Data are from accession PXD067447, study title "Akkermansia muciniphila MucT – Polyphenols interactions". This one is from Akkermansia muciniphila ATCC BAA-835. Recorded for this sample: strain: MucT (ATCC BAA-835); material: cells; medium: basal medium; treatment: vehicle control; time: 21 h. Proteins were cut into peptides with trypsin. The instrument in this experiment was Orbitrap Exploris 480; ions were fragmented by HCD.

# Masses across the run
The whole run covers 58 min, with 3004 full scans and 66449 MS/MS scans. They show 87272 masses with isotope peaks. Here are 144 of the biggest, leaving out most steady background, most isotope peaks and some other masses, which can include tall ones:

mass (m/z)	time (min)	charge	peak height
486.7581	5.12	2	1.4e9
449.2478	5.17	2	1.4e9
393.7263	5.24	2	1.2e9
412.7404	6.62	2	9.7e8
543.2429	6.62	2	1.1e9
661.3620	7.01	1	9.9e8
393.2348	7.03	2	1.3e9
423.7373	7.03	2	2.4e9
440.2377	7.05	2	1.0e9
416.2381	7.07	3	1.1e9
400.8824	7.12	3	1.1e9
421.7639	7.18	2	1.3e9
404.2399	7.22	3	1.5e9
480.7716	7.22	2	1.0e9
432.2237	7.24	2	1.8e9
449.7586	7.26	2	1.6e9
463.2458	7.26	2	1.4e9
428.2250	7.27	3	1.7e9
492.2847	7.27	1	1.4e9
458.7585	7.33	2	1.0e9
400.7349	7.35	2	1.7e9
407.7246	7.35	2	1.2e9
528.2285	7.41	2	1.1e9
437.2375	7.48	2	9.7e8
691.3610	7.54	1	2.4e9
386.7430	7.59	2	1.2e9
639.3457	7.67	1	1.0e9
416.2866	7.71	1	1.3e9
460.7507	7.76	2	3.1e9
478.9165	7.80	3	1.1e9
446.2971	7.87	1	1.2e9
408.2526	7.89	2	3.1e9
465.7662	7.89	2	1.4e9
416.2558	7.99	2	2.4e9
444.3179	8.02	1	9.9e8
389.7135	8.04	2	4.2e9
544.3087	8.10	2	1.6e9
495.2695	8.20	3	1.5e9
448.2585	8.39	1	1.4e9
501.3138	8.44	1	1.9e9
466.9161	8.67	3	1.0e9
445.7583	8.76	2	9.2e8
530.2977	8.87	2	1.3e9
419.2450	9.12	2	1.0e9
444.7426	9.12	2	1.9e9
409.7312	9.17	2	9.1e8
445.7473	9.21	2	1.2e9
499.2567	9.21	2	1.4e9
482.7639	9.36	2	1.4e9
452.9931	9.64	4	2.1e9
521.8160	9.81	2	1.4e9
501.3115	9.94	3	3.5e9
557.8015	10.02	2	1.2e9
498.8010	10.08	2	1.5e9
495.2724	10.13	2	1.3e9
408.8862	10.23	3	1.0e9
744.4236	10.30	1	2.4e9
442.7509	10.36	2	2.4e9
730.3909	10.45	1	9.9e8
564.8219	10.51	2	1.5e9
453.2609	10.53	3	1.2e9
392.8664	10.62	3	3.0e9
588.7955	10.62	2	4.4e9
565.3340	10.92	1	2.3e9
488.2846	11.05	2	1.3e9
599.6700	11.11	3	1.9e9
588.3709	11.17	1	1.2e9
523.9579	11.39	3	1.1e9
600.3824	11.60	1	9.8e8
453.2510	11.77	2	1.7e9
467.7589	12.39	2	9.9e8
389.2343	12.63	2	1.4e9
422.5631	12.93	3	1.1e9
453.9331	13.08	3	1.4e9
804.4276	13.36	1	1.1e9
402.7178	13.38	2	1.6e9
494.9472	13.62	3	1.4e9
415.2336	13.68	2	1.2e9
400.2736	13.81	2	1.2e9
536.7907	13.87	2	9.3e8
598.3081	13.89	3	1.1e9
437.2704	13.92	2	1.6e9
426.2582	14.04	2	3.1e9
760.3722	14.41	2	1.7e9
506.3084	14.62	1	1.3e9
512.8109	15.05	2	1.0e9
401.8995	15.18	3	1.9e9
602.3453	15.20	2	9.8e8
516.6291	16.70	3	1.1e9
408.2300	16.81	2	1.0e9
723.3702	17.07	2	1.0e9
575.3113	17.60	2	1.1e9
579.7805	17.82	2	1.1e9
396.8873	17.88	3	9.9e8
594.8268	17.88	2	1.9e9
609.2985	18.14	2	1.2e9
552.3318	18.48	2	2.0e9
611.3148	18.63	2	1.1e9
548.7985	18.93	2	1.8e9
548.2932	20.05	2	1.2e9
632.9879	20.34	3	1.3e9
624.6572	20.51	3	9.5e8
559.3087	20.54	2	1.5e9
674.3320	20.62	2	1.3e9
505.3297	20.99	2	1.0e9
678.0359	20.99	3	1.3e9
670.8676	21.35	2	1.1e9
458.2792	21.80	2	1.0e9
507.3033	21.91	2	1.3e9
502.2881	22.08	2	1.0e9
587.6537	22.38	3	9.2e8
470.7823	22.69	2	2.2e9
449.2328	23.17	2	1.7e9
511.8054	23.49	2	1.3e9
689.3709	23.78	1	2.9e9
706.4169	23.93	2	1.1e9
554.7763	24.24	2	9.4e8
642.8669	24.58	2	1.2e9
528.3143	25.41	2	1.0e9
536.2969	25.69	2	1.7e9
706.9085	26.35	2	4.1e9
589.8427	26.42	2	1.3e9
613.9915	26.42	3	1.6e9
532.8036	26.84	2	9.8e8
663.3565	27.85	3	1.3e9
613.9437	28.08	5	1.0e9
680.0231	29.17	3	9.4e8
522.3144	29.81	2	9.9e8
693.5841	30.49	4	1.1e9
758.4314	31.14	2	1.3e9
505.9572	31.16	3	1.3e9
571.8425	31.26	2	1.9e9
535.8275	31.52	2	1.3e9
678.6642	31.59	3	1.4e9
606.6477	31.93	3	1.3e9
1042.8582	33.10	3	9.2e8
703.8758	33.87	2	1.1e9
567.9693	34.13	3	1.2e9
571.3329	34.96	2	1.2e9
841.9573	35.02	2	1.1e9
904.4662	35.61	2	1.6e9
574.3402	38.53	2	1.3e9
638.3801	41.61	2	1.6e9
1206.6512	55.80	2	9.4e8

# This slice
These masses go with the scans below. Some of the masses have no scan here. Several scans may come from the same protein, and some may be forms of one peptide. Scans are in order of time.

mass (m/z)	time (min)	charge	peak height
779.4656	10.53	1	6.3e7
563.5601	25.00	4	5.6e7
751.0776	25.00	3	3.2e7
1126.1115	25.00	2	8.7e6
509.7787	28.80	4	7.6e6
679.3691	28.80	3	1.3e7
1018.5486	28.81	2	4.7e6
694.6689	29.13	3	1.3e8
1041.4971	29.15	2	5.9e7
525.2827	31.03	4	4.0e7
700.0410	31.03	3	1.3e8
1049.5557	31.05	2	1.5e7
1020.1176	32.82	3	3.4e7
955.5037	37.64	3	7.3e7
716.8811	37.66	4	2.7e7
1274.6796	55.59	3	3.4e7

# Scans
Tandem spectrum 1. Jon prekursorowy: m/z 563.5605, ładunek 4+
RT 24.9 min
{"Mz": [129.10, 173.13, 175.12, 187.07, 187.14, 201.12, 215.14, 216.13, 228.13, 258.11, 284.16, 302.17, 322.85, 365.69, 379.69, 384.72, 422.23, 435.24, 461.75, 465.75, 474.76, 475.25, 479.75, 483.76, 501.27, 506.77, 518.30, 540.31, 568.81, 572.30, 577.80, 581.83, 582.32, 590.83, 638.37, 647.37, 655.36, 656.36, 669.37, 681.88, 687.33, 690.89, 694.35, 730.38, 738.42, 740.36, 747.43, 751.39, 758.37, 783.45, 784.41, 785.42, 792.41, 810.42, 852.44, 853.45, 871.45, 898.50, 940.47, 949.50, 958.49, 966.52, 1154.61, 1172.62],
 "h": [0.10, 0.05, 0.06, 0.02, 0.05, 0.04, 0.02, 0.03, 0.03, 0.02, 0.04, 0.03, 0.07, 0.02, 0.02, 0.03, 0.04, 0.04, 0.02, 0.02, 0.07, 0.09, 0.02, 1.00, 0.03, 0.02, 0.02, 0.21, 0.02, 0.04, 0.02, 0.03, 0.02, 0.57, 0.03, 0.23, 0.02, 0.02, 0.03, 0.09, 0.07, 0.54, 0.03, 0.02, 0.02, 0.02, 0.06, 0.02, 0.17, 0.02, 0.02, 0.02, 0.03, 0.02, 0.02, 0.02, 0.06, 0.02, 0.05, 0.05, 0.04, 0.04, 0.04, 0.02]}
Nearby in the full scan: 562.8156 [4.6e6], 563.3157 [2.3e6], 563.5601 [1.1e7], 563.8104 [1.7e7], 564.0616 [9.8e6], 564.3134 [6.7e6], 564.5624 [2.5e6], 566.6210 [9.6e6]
Proposed sequence: SKEGVADALSLTIPTGSGVHRR (secure)
Peak identities: 173.13 is int(LS-CO), 175.12 is y_1, 187.07 is int(EG), 187.14 is int(LT-CO), 201.12 is int(LS), 215.14 is int(LT), 216.13 is b_2, 228.13 is int(GVA), 258.11 is int(ADA), 284.16 is int(SLT-H2O), 302.17 is int(SLT), 322.85 is y_9+++, 379.69 is b_8++, 384.72 is y_7++, 435.24 is y_8++, 474.76 is y_9-H2O++, 475.25 is y_9-NH3++, 479.75 is b_10++, 483.76 is y_9++, 501.27 is b_5, 540.31 is y_10++, 572.30 is b_6, 577.80 is b_12-H2O++, 581.83 is y_11-H2O++, 582.32 is y_11-NH3++, 590.83 is y_11++, 638.37 is y_12-H2O++, 647.37 is y_12++, 681.88 is y_13-H2O++, 687.33 is b_7, 690.89 is y_13++, 738.42 is y_14-H2O++, 740.36 is b_8-H2O, 747.43 is y_14++, 751.39 is y_7-NH3, 758.37 is b_8, 852.44 is y_8-NH3, 853.45 is b_9-H2O, 871.45 is b_9, 940.47 is b_10-H2O, 949.50 is y_9-NH3, 958.49 is b_10, 966.52 is y_9, 1154.61 is b_12-H2O, 1172.62 is b_12

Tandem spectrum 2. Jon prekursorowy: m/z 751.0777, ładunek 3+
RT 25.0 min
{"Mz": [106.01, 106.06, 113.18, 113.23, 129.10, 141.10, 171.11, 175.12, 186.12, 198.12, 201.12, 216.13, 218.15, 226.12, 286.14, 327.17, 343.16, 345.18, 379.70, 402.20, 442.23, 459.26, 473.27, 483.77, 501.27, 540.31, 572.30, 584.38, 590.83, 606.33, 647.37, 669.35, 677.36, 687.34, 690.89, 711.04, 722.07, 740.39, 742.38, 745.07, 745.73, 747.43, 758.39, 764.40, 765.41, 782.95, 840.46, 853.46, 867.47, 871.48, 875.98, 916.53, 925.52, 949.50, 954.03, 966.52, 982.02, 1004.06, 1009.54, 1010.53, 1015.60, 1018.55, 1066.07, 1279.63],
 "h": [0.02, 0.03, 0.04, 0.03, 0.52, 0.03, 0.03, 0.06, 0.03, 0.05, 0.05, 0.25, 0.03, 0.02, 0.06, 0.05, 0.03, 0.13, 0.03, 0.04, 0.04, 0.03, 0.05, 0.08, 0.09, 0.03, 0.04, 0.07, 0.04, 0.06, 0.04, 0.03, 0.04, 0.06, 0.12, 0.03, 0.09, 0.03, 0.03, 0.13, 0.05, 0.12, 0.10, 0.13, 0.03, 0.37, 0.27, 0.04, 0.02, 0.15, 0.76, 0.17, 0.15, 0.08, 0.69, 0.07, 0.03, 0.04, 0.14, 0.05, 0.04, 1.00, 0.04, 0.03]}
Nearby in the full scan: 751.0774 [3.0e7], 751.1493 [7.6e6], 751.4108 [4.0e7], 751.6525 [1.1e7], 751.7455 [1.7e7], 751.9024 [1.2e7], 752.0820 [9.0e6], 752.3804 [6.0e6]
The same neutral mass as scan 1, in a different charge state and at about the same time. Shared peaks include that scan's y_1, y_9, y_9++, y_10++, y_11++, y_12++, y_13++ and y_14++.
Proposed sequence: SKEGVADALSLTIPTGSGVHRR (secure)
Peak identities: 171.11 is int(VA), 175.12 is y_1, 198.12 is b_2-H2O, 201.12 is int(LS), 216.13 is b_2, 286.14 is int(EGV), 327.17 is b_3-H2O, 343.16 is int(GVAD), 345.18 is b_3, 402.20 is b_4, 473.27 is a_5, 483.77 is y_9++, 501.27 is b_5, 540.31 is y_10++, 572.30 is b_6, 590.83 is y_11++, 647.37 is y_12++, 690.89 is y_13++, 722.07 is y_21+++, 745.07 is precursor-H2O+++, 747.43 is y_14++, 782.95 is y_15++, 840.46 is y_16++, 867.47 is y_17-NH3++, 875.98 is y_17++, 925.52 is y_18++, 949.50 is y_9-NH3, 954.03 is y_19++, 966.52 is y_9, 1009.54 is y_20-H2O++, 1018.55 is y_20++
Likely interfering peptide: EVLAHHAIPAGANLTVKDGETISAGTMVAK (4+), giving 218.15 is y_2, 606.33 is y_6, 677.36 is y_7, 758.39 is b_7, 764.40 is y_8, 871.48 is b_8, 1279.63 is y_13

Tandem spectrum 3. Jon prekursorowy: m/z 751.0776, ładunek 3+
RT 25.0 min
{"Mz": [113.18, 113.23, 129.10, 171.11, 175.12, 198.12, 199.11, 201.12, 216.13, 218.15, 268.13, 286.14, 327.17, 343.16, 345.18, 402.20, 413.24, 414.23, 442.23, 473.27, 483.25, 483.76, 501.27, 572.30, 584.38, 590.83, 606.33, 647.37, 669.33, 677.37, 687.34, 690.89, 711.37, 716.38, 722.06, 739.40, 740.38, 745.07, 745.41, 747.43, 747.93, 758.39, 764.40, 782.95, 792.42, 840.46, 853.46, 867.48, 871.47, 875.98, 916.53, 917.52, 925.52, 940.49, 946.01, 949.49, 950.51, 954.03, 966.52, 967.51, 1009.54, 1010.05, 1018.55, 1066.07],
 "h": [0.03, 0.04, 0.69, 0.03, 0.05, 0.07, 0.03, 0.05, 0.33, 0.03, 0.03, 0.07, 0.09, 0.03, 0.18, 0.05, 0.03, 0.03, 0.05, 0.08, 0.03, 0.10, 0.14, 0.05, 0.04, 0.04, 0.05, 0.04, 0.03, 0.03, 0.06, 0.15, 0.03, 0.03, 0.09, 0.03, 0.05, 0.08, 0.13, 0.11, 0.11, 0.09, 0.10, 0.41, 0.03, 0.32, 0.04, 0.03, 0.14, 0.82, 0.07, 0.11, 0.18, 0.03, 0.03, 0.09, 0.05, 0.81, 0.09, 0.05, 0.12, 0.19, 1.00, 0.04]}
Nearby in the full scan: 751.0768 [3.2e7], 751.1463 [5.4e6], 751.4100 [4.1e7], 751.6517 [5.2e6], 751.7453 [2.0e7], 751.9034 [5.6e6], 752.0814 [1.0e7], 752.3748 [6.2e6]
The same precursor as scan 2 and at about the same time. Recurring here: scan 2's y_14++, y_15++, y_16++, y_17++, y_18++, y_19++, y_20++ and y_21+++.
Proposed sequence: SKEGVADALSLTIPTGSGVHRR (secure)
Peak identities: 171.11 is int(VA), 175.12 is y_1, 198.12 is b_2-H2O, 199.11 is b_2-NH3, 201.12 is int(LS), 216.13 is b_2, 268.13 is int(EGV-H2O), 286.14 is int(EGV), 327.17 is b_3-H2O, 343.16 is int(GVAD), 345.18 is b_3, 402.20 is b_4, 414.23 is int(KEGV), 473.27 is a_5, 483.25 is b_5-H2O, 483.76 is y_9++, 501.27 is b_5, 572.30 is b_6, 590.83 is y_11++, 647.37 is y_12++, 687.34 is b_7, 690.89 is y_13++, 722.06 is y_21+++, 745.07 is precursor-H2O+++, 745.41 is precursor-NH3+++, 747.43 is y_14++, 747.93 is y_14++ iso1, 782.95 is y_15++, 840.46 is y_16++, 867.48 is y_17-NH3++, 875.98 is y_17++, 925.52 is y_18++, 949.49 is y_9-NH3, 954.03 is y_19++, 966.52 is y_9, 1009.54 is y_20-H2O++, 1010.05 is y_20-H2O++ iso1, 1018.55 is y_20++
Likely interfering peptide: EVLAHHAIPAGANLTVKDGETISAGTMVAK (4+), giving 218.15 is y_2, 413.24 is b_4, 606.33 is y_6, 677.37 is y_7, 764.40 is y_8, 871.47 is b_8

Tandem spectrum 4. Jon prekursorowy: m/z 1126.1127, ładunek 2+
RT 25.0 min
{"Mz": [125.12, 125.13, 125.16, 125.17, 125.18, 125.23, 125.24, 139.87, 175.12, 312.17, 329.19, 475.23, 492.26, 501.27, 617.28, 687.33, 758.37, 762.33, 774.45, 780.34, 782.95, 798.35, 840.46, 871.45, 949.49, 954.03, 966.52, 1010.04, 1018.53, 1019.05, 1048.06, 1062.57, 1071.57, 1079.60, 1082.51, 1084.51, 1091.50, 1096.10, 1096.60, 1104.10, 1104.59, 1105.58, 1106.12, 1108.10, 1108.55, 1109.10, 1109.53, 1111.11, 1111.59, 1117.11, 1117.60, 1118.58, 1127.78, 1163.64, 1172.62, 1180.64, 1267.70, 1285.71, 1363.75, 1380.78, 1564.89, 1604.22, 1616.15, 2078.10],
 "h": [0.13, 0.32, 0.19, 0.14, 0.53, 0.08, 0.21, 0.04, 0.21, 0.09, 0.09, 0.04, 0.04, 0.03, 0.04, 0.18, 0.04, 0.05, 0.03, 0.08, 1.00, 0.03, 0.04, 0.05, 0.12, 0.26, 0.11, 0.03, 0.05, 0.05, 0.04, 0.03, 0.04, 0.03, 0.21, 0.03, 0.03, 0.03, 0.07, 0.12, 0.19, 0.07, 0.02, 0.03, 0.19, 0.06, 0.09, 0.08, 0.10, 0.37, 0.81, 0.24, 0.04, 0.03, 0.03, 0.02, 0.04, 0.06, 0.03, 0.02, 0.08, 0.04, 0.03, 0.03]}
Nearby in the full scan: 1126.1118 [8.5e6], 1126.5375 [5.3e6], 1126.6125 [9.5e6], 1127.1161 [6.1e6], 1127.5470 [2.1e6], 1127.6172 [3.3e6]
The same neutral mass as scan 3, in a different charge state and at about the same time. Shared peaks include that scan's b_5, b_7, y_1, y_9, y_15++, y_16++ and y_19++.
Proposed sequence: SKEGVADALSLTIPTGSGVHRR (probable)
Peak identities: 175.12 is y_1, 501.27 is b_5, 687.33 is b_7, 758.37 is b_8, 782.95 is y_15++, 840.46 is y_16++, 871.45 is b_9, 949.49 is y_9-NH3, 954.03 is y_19++, 966.52 is y_9, 1010.04 is y_20-NH3++, 1062.57 is y_10-NH3, 1071.57 is b_11, 1079.60 is y_10, 1117.11 is precursor-H2O++, 1117.60 is precursor-NH3++, 1163.64 is y_11-NH3, 1172.62 is b_12, 1180.64 is y_11, 1267.70 is b_13-H2O, 1285.71 is b_13, 1363.75 is y_13-NH3, 1380.78 is y_13, 1564.89 is y_15

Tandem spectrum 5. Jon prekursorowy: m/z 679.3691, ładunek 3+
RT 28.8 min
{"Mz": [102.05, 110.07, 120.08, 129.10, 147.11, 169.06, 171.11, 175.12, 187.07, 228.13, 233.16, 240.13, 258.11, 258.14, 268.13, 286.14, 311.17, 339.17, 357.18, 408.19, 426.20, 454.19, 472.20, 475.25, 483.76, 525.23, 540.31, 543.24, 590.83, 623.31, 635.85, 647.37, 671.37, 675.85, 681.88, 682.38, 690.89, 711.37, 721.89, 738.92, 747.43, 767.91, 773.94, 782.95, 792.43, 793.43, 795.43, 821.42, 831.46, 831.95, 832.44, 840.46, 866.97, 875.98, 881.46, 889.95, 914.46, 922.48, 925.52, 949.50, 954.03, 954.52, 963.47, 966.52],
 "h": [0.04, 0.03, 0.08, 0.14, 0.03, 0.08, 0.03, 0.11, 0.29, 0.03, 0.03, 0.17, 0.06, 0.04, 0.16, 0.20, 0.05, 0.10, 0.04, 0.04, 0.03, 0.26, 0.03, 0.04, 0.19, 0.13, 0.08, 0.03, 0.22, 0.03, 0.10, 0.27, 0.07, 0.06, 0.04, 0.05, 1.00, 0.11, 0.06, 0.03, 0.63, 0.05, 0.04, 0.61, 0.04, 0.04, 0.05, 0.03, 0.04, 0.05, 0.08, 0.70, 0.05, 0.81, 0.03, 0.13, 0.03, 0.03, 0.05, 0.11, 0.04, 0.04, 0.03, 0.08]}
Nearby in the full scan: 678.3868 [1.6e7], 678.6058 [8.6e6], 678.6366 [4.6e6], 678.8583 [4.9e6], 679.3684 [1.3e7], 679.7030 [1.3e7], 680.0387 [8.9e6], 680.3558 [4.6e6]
Compared with scan 4, the neutral mass is about 215.13 Da lighter. Recurring here: scan 4's y_1, y_9, y_15++, y_16++ and y_19++. Moved by the same mass: scan 4's b_5 to 286.14 (b_3 here), b_7 to 472.20 (b_5 here), b_8 to 543.24 (b_6 here).
Proposed sequence: EGVADALSLTIPTGSGVHRR (secure)
Peak identities: 102.05 is a_1, 110.07 is Imm-H, 169.06 is b_2-H2O, 171.11 is int(VA), 175.12 is y_1, 187.07 is b_2, 228.13 is int(GVA), 258.11 is int(ADA), 258.14 is a_3, 268.13 is b_3-H2O, 286.14 is b_3, 339.17 is b_4-H2O, 357.18 is b_4, 454.19 is b_5-H2O, 472.20 is b_5, 475.25 is y_9-NH3++, 483.76 is y_9++, 525.23 is b_6-H2O, 540.31 is y_10++, 543.24 is b_6, 590.83 is y_11++, 647.37 is y_12++, 681.88 is y_13-H2O++, 682.38 is y_13-NH3++, 690.89 is y_13++, 738.92 is y_14-NH3++, 747.43 is y_14++, 773.94 is y_15-H2O++, 782.95 is y_15++, 831.46 is y_16-H2O++, 831.95 is y_16-NH3++, 840.46 is y_16++, 866.97 is y_17-H2O++, 875.98 is y_17++, 922.48 is b_19-H2O++, 925.52 is y_18++, 949.50 is y_9-NH3, 954.03 is y_19++, 966.52 is y_9

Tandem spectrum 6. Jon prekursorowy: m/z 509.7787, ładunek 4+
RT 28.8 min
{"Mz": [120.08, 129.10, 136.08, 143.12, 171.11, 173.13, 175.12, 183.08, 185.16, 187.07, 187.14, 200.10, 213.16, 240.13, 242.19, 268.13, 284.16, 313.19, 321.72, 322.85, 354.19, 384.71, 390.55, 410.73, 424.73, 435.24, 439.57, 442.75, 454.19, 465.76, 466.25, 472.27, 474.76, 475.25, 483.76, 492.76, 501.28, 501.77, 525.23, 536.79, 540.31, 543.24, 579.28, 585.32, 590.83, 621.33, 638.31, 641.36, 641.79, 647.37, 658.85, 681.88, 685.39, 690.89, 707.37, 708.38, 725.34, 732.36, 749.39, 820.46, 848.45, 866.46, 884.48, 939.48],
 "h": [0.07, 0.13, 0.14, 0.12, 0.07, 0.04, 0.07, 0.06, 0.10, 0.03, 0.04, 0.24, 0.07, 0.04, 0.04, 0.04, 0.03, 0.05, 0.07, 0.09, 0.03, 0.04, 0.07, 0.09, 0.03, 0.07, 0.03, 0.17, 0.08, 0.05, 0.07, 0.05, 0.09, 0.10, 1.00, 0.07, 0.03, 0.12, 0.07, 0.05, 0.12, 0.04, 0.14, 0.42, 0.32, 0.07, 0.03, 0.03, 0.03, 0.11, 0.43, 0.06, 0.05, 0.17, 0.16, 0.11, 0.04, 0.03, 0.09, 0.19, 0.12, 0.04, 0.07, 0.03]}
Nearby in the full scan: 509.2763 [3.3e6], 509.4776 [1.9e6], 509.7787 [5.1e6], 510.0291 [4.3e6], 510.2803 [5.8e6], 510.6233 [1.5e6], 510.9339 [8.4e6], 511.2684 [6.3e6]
The same neutral mass as scan 5, at another charge and at about the same time. The peaks in common include that scan's b_2, b_6, y_1, y_9++, y_10++, y_11++, y_12++ and y_13++.
Proposed sequence: EGVADALSLTIPTGSGVHRR (secure)
Peak identities: 175.12 is y_1, 187.07 is b_2, 268.13 is b_3-H2O, 322.85 is y_9+++, 384.71 is y_7++, 435.24 is y_8++, 454.19 is b_5-H2O, 474.76 is y_9-H2O++, 475.25 is y_9-NH3++, 483.76 is y_9++, 525.23 is b_6-H2O, 540.31 is y_10++, 543.24 is b_6, 590.83 is y_11++, 621.33 is b_19+++, 638.31 is b_7-H2O, 647.37 is y_12++, 681.88 is y_13-H2O++, 690.89 is y_13++, 725.34 is b_8-H2O, 939.48 is b_10-H2O

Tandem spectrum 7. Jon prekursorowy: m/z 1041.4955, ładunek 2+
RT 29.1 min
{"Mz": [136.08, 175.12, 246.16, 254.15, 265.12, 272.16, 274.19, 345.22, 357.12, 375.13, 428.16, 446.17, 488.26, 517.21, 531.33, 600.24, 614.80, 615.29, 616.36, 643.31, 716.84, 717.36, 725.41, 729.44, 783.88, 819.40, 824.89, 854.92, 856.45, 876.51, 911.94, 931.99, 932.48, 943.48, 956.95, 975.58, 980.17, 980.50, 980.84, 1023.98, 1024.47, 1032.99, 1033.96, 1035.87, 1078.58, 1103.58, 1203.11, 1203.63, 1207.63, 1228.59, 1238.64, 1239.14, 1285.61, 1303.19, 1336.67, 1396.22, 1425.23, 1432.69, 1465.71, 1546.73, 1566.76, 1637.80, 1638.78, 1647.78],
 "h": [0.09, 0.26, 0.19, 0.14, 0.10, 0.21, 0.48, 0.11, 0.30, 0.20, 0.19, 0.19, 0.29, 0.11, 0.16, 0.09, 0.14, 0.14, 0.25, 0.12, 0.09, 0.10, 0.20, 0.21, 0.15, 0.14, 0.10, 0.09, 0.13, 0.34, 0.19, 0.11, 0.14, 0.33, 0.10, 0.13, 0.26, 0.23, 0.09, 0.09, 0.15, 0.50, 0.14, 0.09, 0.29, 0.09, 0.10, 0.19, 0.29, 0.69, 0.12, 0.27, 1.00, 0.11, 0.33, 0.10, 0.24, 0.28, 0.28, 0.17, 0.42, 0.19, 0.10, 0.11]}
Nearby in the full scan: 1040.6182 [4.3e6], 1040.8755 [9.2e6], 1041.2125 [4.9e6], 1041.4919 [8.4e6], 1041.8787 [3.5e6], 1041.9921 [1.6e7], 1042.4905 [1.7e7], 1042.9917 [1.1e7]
Proposed sequence: GITYTNFGPGMSMGHSVVAR (secure)
Peak identities: 136.08 is Imm-Y, 175.12 is y_1, 246.16 is y_2, 254.15 is b_3-H2O, 272.16 is b_3, 345.22 is y_3, 531.33 is y_5, 614.80 is y_12++, 643.31 is y_13++, 716.84 is y_14++, 725.41 is y_7, 856.45 is y_8, 943.48 is y_9, 1032.99 is precursor-NH3++, 1228.59 is y_12, 1285.61 is y_13, 1432.69 is y_14, 1546.73 is y_15, 1647.78 is y_16

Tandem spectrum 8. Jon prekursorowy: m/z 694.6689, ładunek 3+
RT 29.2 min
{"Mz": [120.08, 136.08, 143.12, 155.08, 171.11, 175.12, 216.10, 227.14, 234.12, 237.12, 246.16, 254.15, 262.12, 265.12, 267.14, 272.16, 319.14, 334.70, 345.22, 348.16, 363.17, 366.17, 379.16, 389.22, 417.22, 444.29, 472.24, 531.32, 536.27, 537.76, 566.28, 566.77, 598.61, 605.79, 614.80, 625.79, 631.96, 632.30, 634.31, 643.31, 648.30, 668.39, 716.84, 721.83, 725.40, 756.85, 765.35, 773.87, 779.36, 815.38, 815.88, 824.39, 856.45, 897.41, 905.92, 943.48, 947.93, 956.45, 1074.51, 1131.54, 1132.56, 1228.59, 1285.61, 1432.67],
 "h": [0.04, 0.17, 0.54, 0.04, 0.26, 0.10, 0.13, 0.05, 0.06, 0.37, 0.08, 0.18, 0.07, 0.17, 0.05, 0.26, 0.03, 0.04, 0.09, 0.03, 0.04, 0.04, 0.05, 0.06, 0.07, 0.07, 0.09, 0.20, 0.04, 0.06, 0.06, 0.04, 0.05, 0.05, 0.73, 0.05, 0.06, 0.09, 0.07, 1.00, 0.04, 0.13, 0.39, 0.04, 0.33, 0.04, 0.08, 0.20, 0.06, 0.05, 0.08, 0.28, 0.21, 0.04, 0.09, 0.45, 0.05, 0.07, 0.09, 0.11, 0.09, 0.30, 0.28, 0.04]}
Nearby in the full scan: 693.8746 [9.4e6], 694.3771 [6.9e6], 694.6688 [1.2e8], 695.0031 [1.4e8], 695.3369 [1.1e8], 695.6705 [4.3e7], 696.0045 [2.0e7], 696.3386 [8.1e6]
The same neutral mass as scan 7, at another charge and at about the same time. Shared peaks include that scan's y_7, y_8, y_9, y_12, y_12++, y_13, y_13++ and y_14++.
Proposed sequence: GITYTNFGPGMSMGHSVVAR (secure)
Peak identities: 120.08 is Imm-F, 136.08 is Imm-Y, 143.12 is a_2, 155.08 is int(GP), 171.11 is b_2, 175.12 is y_1, 216.10 is int(TN), 234.12 is int(NF-CO), 237.12 is int(TY-CO), 246.16 is y_2, 254.15 is b_3-H2O, 262.12 is int(NF), 265.12 is int(TY), 272.16 is b_3, 319.14 is int(NFG), 334.70 is y_6++, 345.22 is y_3, 348.16 is int(TYT-H2O), 363.17 is int(TNF), 366.17 is int(TYT), 379.16 is int(YTN), 417.22 is b_4-H2O, 444.29 is y_4, 472.24 is y_9++, 531.32 is y_5, 536.27 is b_5, 537.76 is y_10++, 566.28 is y_11++, 605.79 is y_12-H2O++, 614.80 is y_12++, 632.30 is b_6-H2O, 634.31 is y_13-H2O++, 643.31 is y_13++, 668.39 is y_6, 716.84 is y_14++, 725.40 is y_7, 765.35 is y_15-NH3++, 773.87 is y_15++, 815.38 is y_16-H2O++, 815.88 is y_16-NH3++, 824.39 is y_16++, 856.45 is y_8, 897.41 is y_17-NH3++, 905.92 is y_17++, 943.48 is y_9, 947.93 is y_18-NH3++, 956.45 is y_18++, 1074.51 is y_10, 1131.54 is y_11, 1228.59 is y_12, 1285.61 is y_13

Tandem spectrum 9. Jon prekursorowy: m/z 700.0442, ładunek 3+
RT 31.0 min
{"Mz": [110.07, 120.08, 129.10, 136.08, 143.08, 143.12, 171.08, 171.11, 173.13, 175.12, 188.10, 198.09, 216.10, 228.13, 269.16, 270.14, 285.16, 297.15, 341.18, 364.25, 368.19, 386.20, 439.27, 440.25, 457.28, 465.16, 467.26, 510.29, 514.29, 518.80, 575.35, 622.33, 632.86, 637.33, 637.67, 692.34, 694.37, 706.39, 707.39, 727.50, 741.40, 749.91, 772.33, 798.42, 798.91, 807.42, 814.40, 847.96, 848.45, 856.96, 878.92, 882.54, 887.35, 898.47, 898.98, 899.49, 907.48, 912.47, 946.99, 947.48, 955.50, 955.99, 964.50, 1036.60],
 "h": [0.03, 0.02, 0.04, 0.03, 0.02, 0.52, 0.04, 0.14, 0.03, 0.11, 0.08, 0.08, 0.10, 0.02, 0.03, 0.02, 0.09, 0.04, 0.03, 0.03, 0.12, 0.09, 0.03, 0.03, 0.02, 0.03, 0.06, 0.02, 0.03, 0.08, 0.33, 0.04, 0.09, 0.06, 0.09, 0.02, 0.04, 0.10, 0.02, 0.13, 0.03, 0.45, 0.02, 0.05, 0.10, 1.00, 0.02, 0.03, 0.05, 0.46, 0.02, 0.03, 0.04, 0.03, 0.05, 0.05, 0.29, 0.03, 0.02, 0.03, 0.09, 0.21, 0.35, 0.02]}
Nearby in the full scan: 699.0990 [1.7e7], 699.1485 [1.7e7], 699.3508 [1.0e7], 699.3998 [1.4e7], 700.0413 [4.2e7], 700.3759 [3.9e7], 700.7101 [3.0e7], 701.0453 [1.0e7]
Proposed sequence: GINTVDSFDIHGDIVALRR (probable)
Peak identities: 110.07 is Imm-H, 120.08 is Imm-F, 143.12 is a_2, 171.11 is b_2, 175.12 is y_1, 188.10 is int(NT-CO), 198.09 is int(NT-H2O), 216.10 is int(NT), 228.13 is int(IN), 285.16 is b_3, 364.25 is y_6++, 368.19 is b_4-H2O, 386.20 is b_4, 465.16 is int(DSFD), 467.26 is b_5-H2O, 510.29 is y_9-NH3++, 518.80 is y_9++, 575.35 is y_10++, 632.86 is y_11++, 694.37 is precursor-NH3+++, 706.39 is y_12++, 727.50 is y_6, 749.91 is y_13++, 798.42 is y_14-H2O++, 798.91 is y_14-NH3++, 807.42 is y_14++, 848.45 is y_15-NH3++, 856.96 is y_15++, 898.47 is y_16-H2O++, 898.98 is y_16-NH3++, 907.48 is y_16++, 955.50 is y_17-H2O++, 955.99 is y_17-NH3++, 964.50 is y_17++, 1036.60 is y_9

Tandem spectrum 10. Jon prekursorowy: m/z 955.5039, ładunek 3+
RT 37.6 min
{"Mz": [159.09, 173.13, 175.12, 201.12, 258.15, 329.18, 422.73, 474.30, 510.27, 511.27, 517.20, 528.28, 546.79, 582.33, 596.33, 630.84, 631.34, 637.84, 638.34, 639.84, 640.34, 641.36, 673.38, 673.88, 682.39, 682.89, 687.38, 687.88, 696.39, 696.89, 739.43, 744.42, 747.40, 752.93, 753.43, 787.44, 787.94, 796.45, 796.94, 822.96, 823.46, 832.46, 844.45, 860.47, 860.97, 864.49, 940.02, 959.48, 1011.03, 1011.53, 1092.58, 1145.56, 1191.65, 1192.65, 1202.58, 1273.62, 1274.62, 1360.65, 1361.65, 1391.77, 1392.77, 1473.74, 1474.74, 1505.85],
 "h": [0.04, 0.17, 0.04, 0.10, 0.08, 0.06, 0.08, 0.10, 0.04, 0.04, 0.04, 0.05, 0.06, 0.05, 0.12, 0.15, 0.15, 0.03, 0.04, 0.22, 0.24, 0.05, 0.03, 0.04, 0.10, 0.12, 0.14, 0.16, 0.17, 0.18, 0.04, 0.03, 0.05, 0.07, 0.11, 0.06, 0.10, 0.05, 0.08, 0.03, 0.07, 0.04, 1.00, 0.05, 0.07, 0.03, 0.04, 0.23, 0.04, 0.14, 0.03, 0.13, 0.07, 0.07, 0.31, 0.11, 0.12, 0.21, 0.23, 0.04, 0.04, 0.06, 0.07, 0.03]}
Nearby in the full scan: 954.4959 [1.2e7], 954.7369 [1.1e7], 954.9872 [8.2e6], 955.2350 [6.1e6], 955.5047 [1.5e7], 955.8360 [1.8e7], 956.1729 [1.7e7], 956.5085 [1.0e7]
Proposed sequence: SLGAQAIKHDAVSIISAGWDPGTDSVIR (secure)
Peak identities: 159.09 is Imm-W, 173.13 is a_2, 175.12 is y_1, 201.12 is b_2, 258.15 is b_3, 329.18 is b_4, 422.73 is y_8++, 474.30 is y_4, 510.27 is b_6-H2O, 511.27 is b_10++, 528.28 is b_6, 546.79 is b_11++, 596.33 is b_12++, 630.84 is b_13-H2O++, 631.34 is b_13-H2O++ iso1, 639.84 is b_13++, 640.34 is b_13++ iso1, 641.36 is b_7, 687.38 is b_14-H2O++, 687.88 is b_14-H2O++ iso1, 696.39 is b_14++, 696.89 is b_14++ iso1, 747.40 is y_7, 752.93 is b_15++, 753.43 is b_15++ iso1, 787.44 is b_16-H2O++, 787.94 is b_16-NH3++, 796.45 is b_16++, 796.94 is b_16++ iso1, 822.96 is b_17-H2O++, 823.46 is b_17-NH3++, 844.45 is y_8, 860.47 is b_18++, 860.97 is b_18++ iso1, 959.48 is y_9, 1011.03 is b_20++, 1092.58 is b_11, 1145.56 is y_10, 1191.65 is b_12, 1192.65 is b_12 iso1, 1202.58 is y_11, 1273.62 is y_12, 1274.62 is y_12 iso1, 1360.65 is y_13, 1361.65 is y_13 iso1, 1391.77 is b_14, 1392.77 is b_14 iso1, 1473.74 is y_14, 1474.74 is y_14 iso1

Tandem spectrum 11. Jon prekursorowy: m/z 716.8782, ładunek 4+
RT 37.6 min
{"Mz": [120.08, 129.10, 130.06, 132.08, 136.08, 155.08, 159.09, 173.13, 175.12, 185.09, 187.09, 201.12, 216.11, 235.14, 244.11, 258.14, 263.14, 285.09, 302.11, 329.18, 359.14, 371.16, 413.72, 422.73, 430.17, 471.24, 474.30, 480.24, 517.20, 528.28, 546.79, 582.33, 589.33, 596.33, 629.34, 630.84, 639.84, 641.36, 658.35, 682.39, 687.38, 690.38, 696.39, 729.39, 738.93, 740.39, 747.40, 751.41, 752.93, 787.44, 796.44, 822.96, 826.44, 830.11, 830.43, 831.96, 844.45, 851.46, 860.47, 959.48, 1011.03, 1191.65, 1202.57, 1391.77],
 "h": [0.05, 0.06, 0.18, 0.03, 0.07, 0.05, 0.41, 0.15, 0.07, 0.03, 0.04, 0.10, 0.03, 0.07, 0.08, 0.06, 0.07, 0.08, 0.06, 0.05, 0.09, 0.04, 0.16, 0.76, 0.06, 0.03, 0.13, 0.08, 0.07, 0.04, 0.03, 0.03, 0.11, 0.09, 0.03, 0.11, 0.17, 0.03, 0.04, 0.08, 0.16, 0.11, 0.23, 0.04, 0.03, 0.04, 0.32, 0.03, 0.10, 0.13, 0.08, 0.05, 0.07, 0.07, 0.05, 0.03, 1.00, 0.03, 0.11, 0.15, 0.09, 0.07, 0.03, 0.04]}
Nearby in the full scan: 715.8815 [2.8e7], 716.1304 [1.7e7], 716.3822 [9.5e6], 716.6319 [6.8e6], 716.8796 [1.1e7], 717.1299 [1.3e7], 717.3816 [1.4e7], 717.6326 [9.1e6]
Same neutral mass as scan 10, in a different charge state and at about the same time. The peaks in common include that scan's b_20++, y_1, y_4, y_7, y_8, y_8++, y_9 and y_11.
Proposed sequence: SLGAQAIKHDAVSIISAGWDPGTDSVIR (secure)
Peak identities: 155.08 is int(PG), 159.09 is Imm-W, 173.13 is a_2, 175.12 is y_1, 201.12 is b_2, 216.11 is int(GW-CO), 244.11 is int(GW), 258.14 is b_3, 302.11 is int(WD), 329.18 is b_4, 359.14 is int(GWD), 371.16 is int(DPGT), 413.72 is y_8-H2O++, 422.73 is y_8++, 430.17 is int(AGWD), 471.24 is y_9-H2O++, 474.30 is y_4, 480.24 is y_9++, 528.28 is b_6, 546.79 is b_11++, 589.33 is y_5, 596.33 is b_12++, 630.84 is b_13-H2O++, 639.84 is b_13++, 641.36 is b_7, 687.38 is b_14-H2O++, 690.38 is y_6, 696.39 is b_14++, 729.39 is y_7-H2O, 747.40 is y_7, 752.93 is b_15++, 787.44 is b_16-H2O++, 796.44 is b_16++, 822.96 is b_17-H2O++, 826.44 is y_8-H2O, 831.96 is b_17++, 844.45 is y_8, 851.46 is b_18-H2O++, 860.47 is b_18++, 959.48 is y_9, 1011.03 is b_20++, 1191.65 is b_12, 1202.57 is y_11, 1391.77 is b_14

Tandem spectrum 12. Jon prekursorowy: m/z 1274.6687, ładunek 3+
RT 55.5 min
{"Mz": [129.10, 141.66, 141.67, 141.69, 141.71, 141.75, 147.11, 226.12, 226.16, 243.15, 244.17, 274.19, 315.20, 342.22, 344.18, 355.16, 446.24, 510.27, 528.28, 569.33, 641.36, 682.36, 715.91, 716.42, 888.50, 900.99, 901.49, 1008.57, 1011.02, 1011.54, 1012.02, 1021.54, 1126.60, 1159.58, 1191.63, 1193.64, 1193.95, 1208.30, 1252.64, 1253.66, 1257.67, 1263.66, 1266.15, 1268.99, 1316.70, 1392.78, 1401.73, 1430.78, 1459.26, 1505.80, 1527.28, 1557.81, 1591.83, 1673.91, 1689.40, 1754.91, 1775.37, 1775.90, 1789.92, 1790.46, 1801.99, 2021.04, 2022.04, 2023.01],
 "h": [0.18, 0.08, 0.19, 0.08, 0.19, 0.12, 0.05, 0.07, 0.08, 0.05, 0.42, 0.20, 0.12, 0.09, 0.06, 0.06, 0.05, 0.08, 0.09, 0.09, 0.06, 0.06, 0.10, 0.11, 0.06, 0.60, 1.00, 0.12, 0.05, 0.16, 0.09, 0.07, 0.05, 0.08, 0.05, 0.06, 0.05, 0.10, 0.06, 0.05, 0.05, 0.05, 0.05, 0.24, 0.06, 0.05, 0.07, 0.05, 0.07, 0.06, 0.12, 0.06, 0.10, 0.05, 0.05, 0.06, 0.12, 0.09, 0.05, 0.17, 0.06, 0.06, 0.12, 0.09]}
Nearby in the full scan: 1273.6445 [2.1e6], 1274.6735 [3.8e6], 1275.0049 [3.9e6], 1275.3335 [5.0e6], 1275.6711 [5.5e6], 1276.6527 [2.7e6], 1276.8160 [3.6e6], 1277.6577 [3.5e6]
Proposed sequence: unassigned

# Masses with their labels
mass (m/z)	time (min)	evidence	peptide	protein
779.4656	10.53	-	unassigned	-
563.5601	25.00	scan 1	SKEGVADALSLTIPTGSGVHRR	Meso-diaminopimelate D-dehydrogenase (B2UPE1)
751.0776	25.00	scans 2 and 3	SKEGVADALSLTIPTGSGVHRR	Meso-diaminopimelate D-dehydrogenase (B2UPE1)
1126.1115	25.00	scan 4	SKEGVADALSLTIPTGSGVHRR	Meso-diaminopimelate D-dehydrogenase (B2UPE1)
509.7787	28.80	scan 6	EGVADALSLTIPTGSGVHRR	Meso-diaminopimelate D-dehydrogenase (B2UPE1)
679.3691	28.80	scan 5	EGVADALSLTIPTGSGVHRR	Meso-diaminopimelate D-dehydrogenase (B2UPE1)
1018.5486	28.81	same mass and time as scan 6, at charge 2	EGVADALSLTIPTGSGVHRR	Meso-diaminopimelate D-dehydrogenase (B2UPE1)
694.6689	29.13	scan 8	GITYTNFGPGMSMGHSVVAR	Meso-diaminopimelate D-dehydrogenase (B2UPE1)
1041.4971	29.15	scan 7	GITYTNFGPGMSMGHSVVAR	Meso-diaminopimelate D-dehydrogenase (B2UPE1)
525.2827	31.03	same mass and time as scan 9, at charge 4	GINTVDSFDIHGDIVALRR	Meso-diaminopimelate D-dehydrogenase (B2UPE1)
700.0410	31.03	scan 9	GINTVDSFDIHGDIVALRR	Meso-diaminopimelate D-dehydrogenase (B2UPE1)
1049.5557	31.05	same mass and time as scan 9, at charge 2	GINTVDSFDIHGDIVALRR	Meso-diaminopimelate D-dehydrogenase (B2UPE1)
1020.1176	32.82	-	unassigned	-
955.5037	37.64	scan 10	SLGAQAIKHDAVSIISAGWDPGTDSVIR	Meso-diaminopimelate D-dehydrogenase (B2UPE1)
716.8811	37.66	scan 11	SLGAQAIKHDAVSIISAGWDPGTDSVIR	Meso-diaminopimelate D-dehydrogenase (B2UPE1)
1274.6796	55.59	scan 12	unassigned	-

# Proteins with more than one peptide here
- Scans 1, 2, 3, 4, 5, 6, 7, 8, 9, 10 and 11: 5 peptides of Meso-diaminopimelate D-dehydrogenase (Amuc_0581, B2UPE1). These scans cover residues 78-124 and 134-175 of its 293 residues.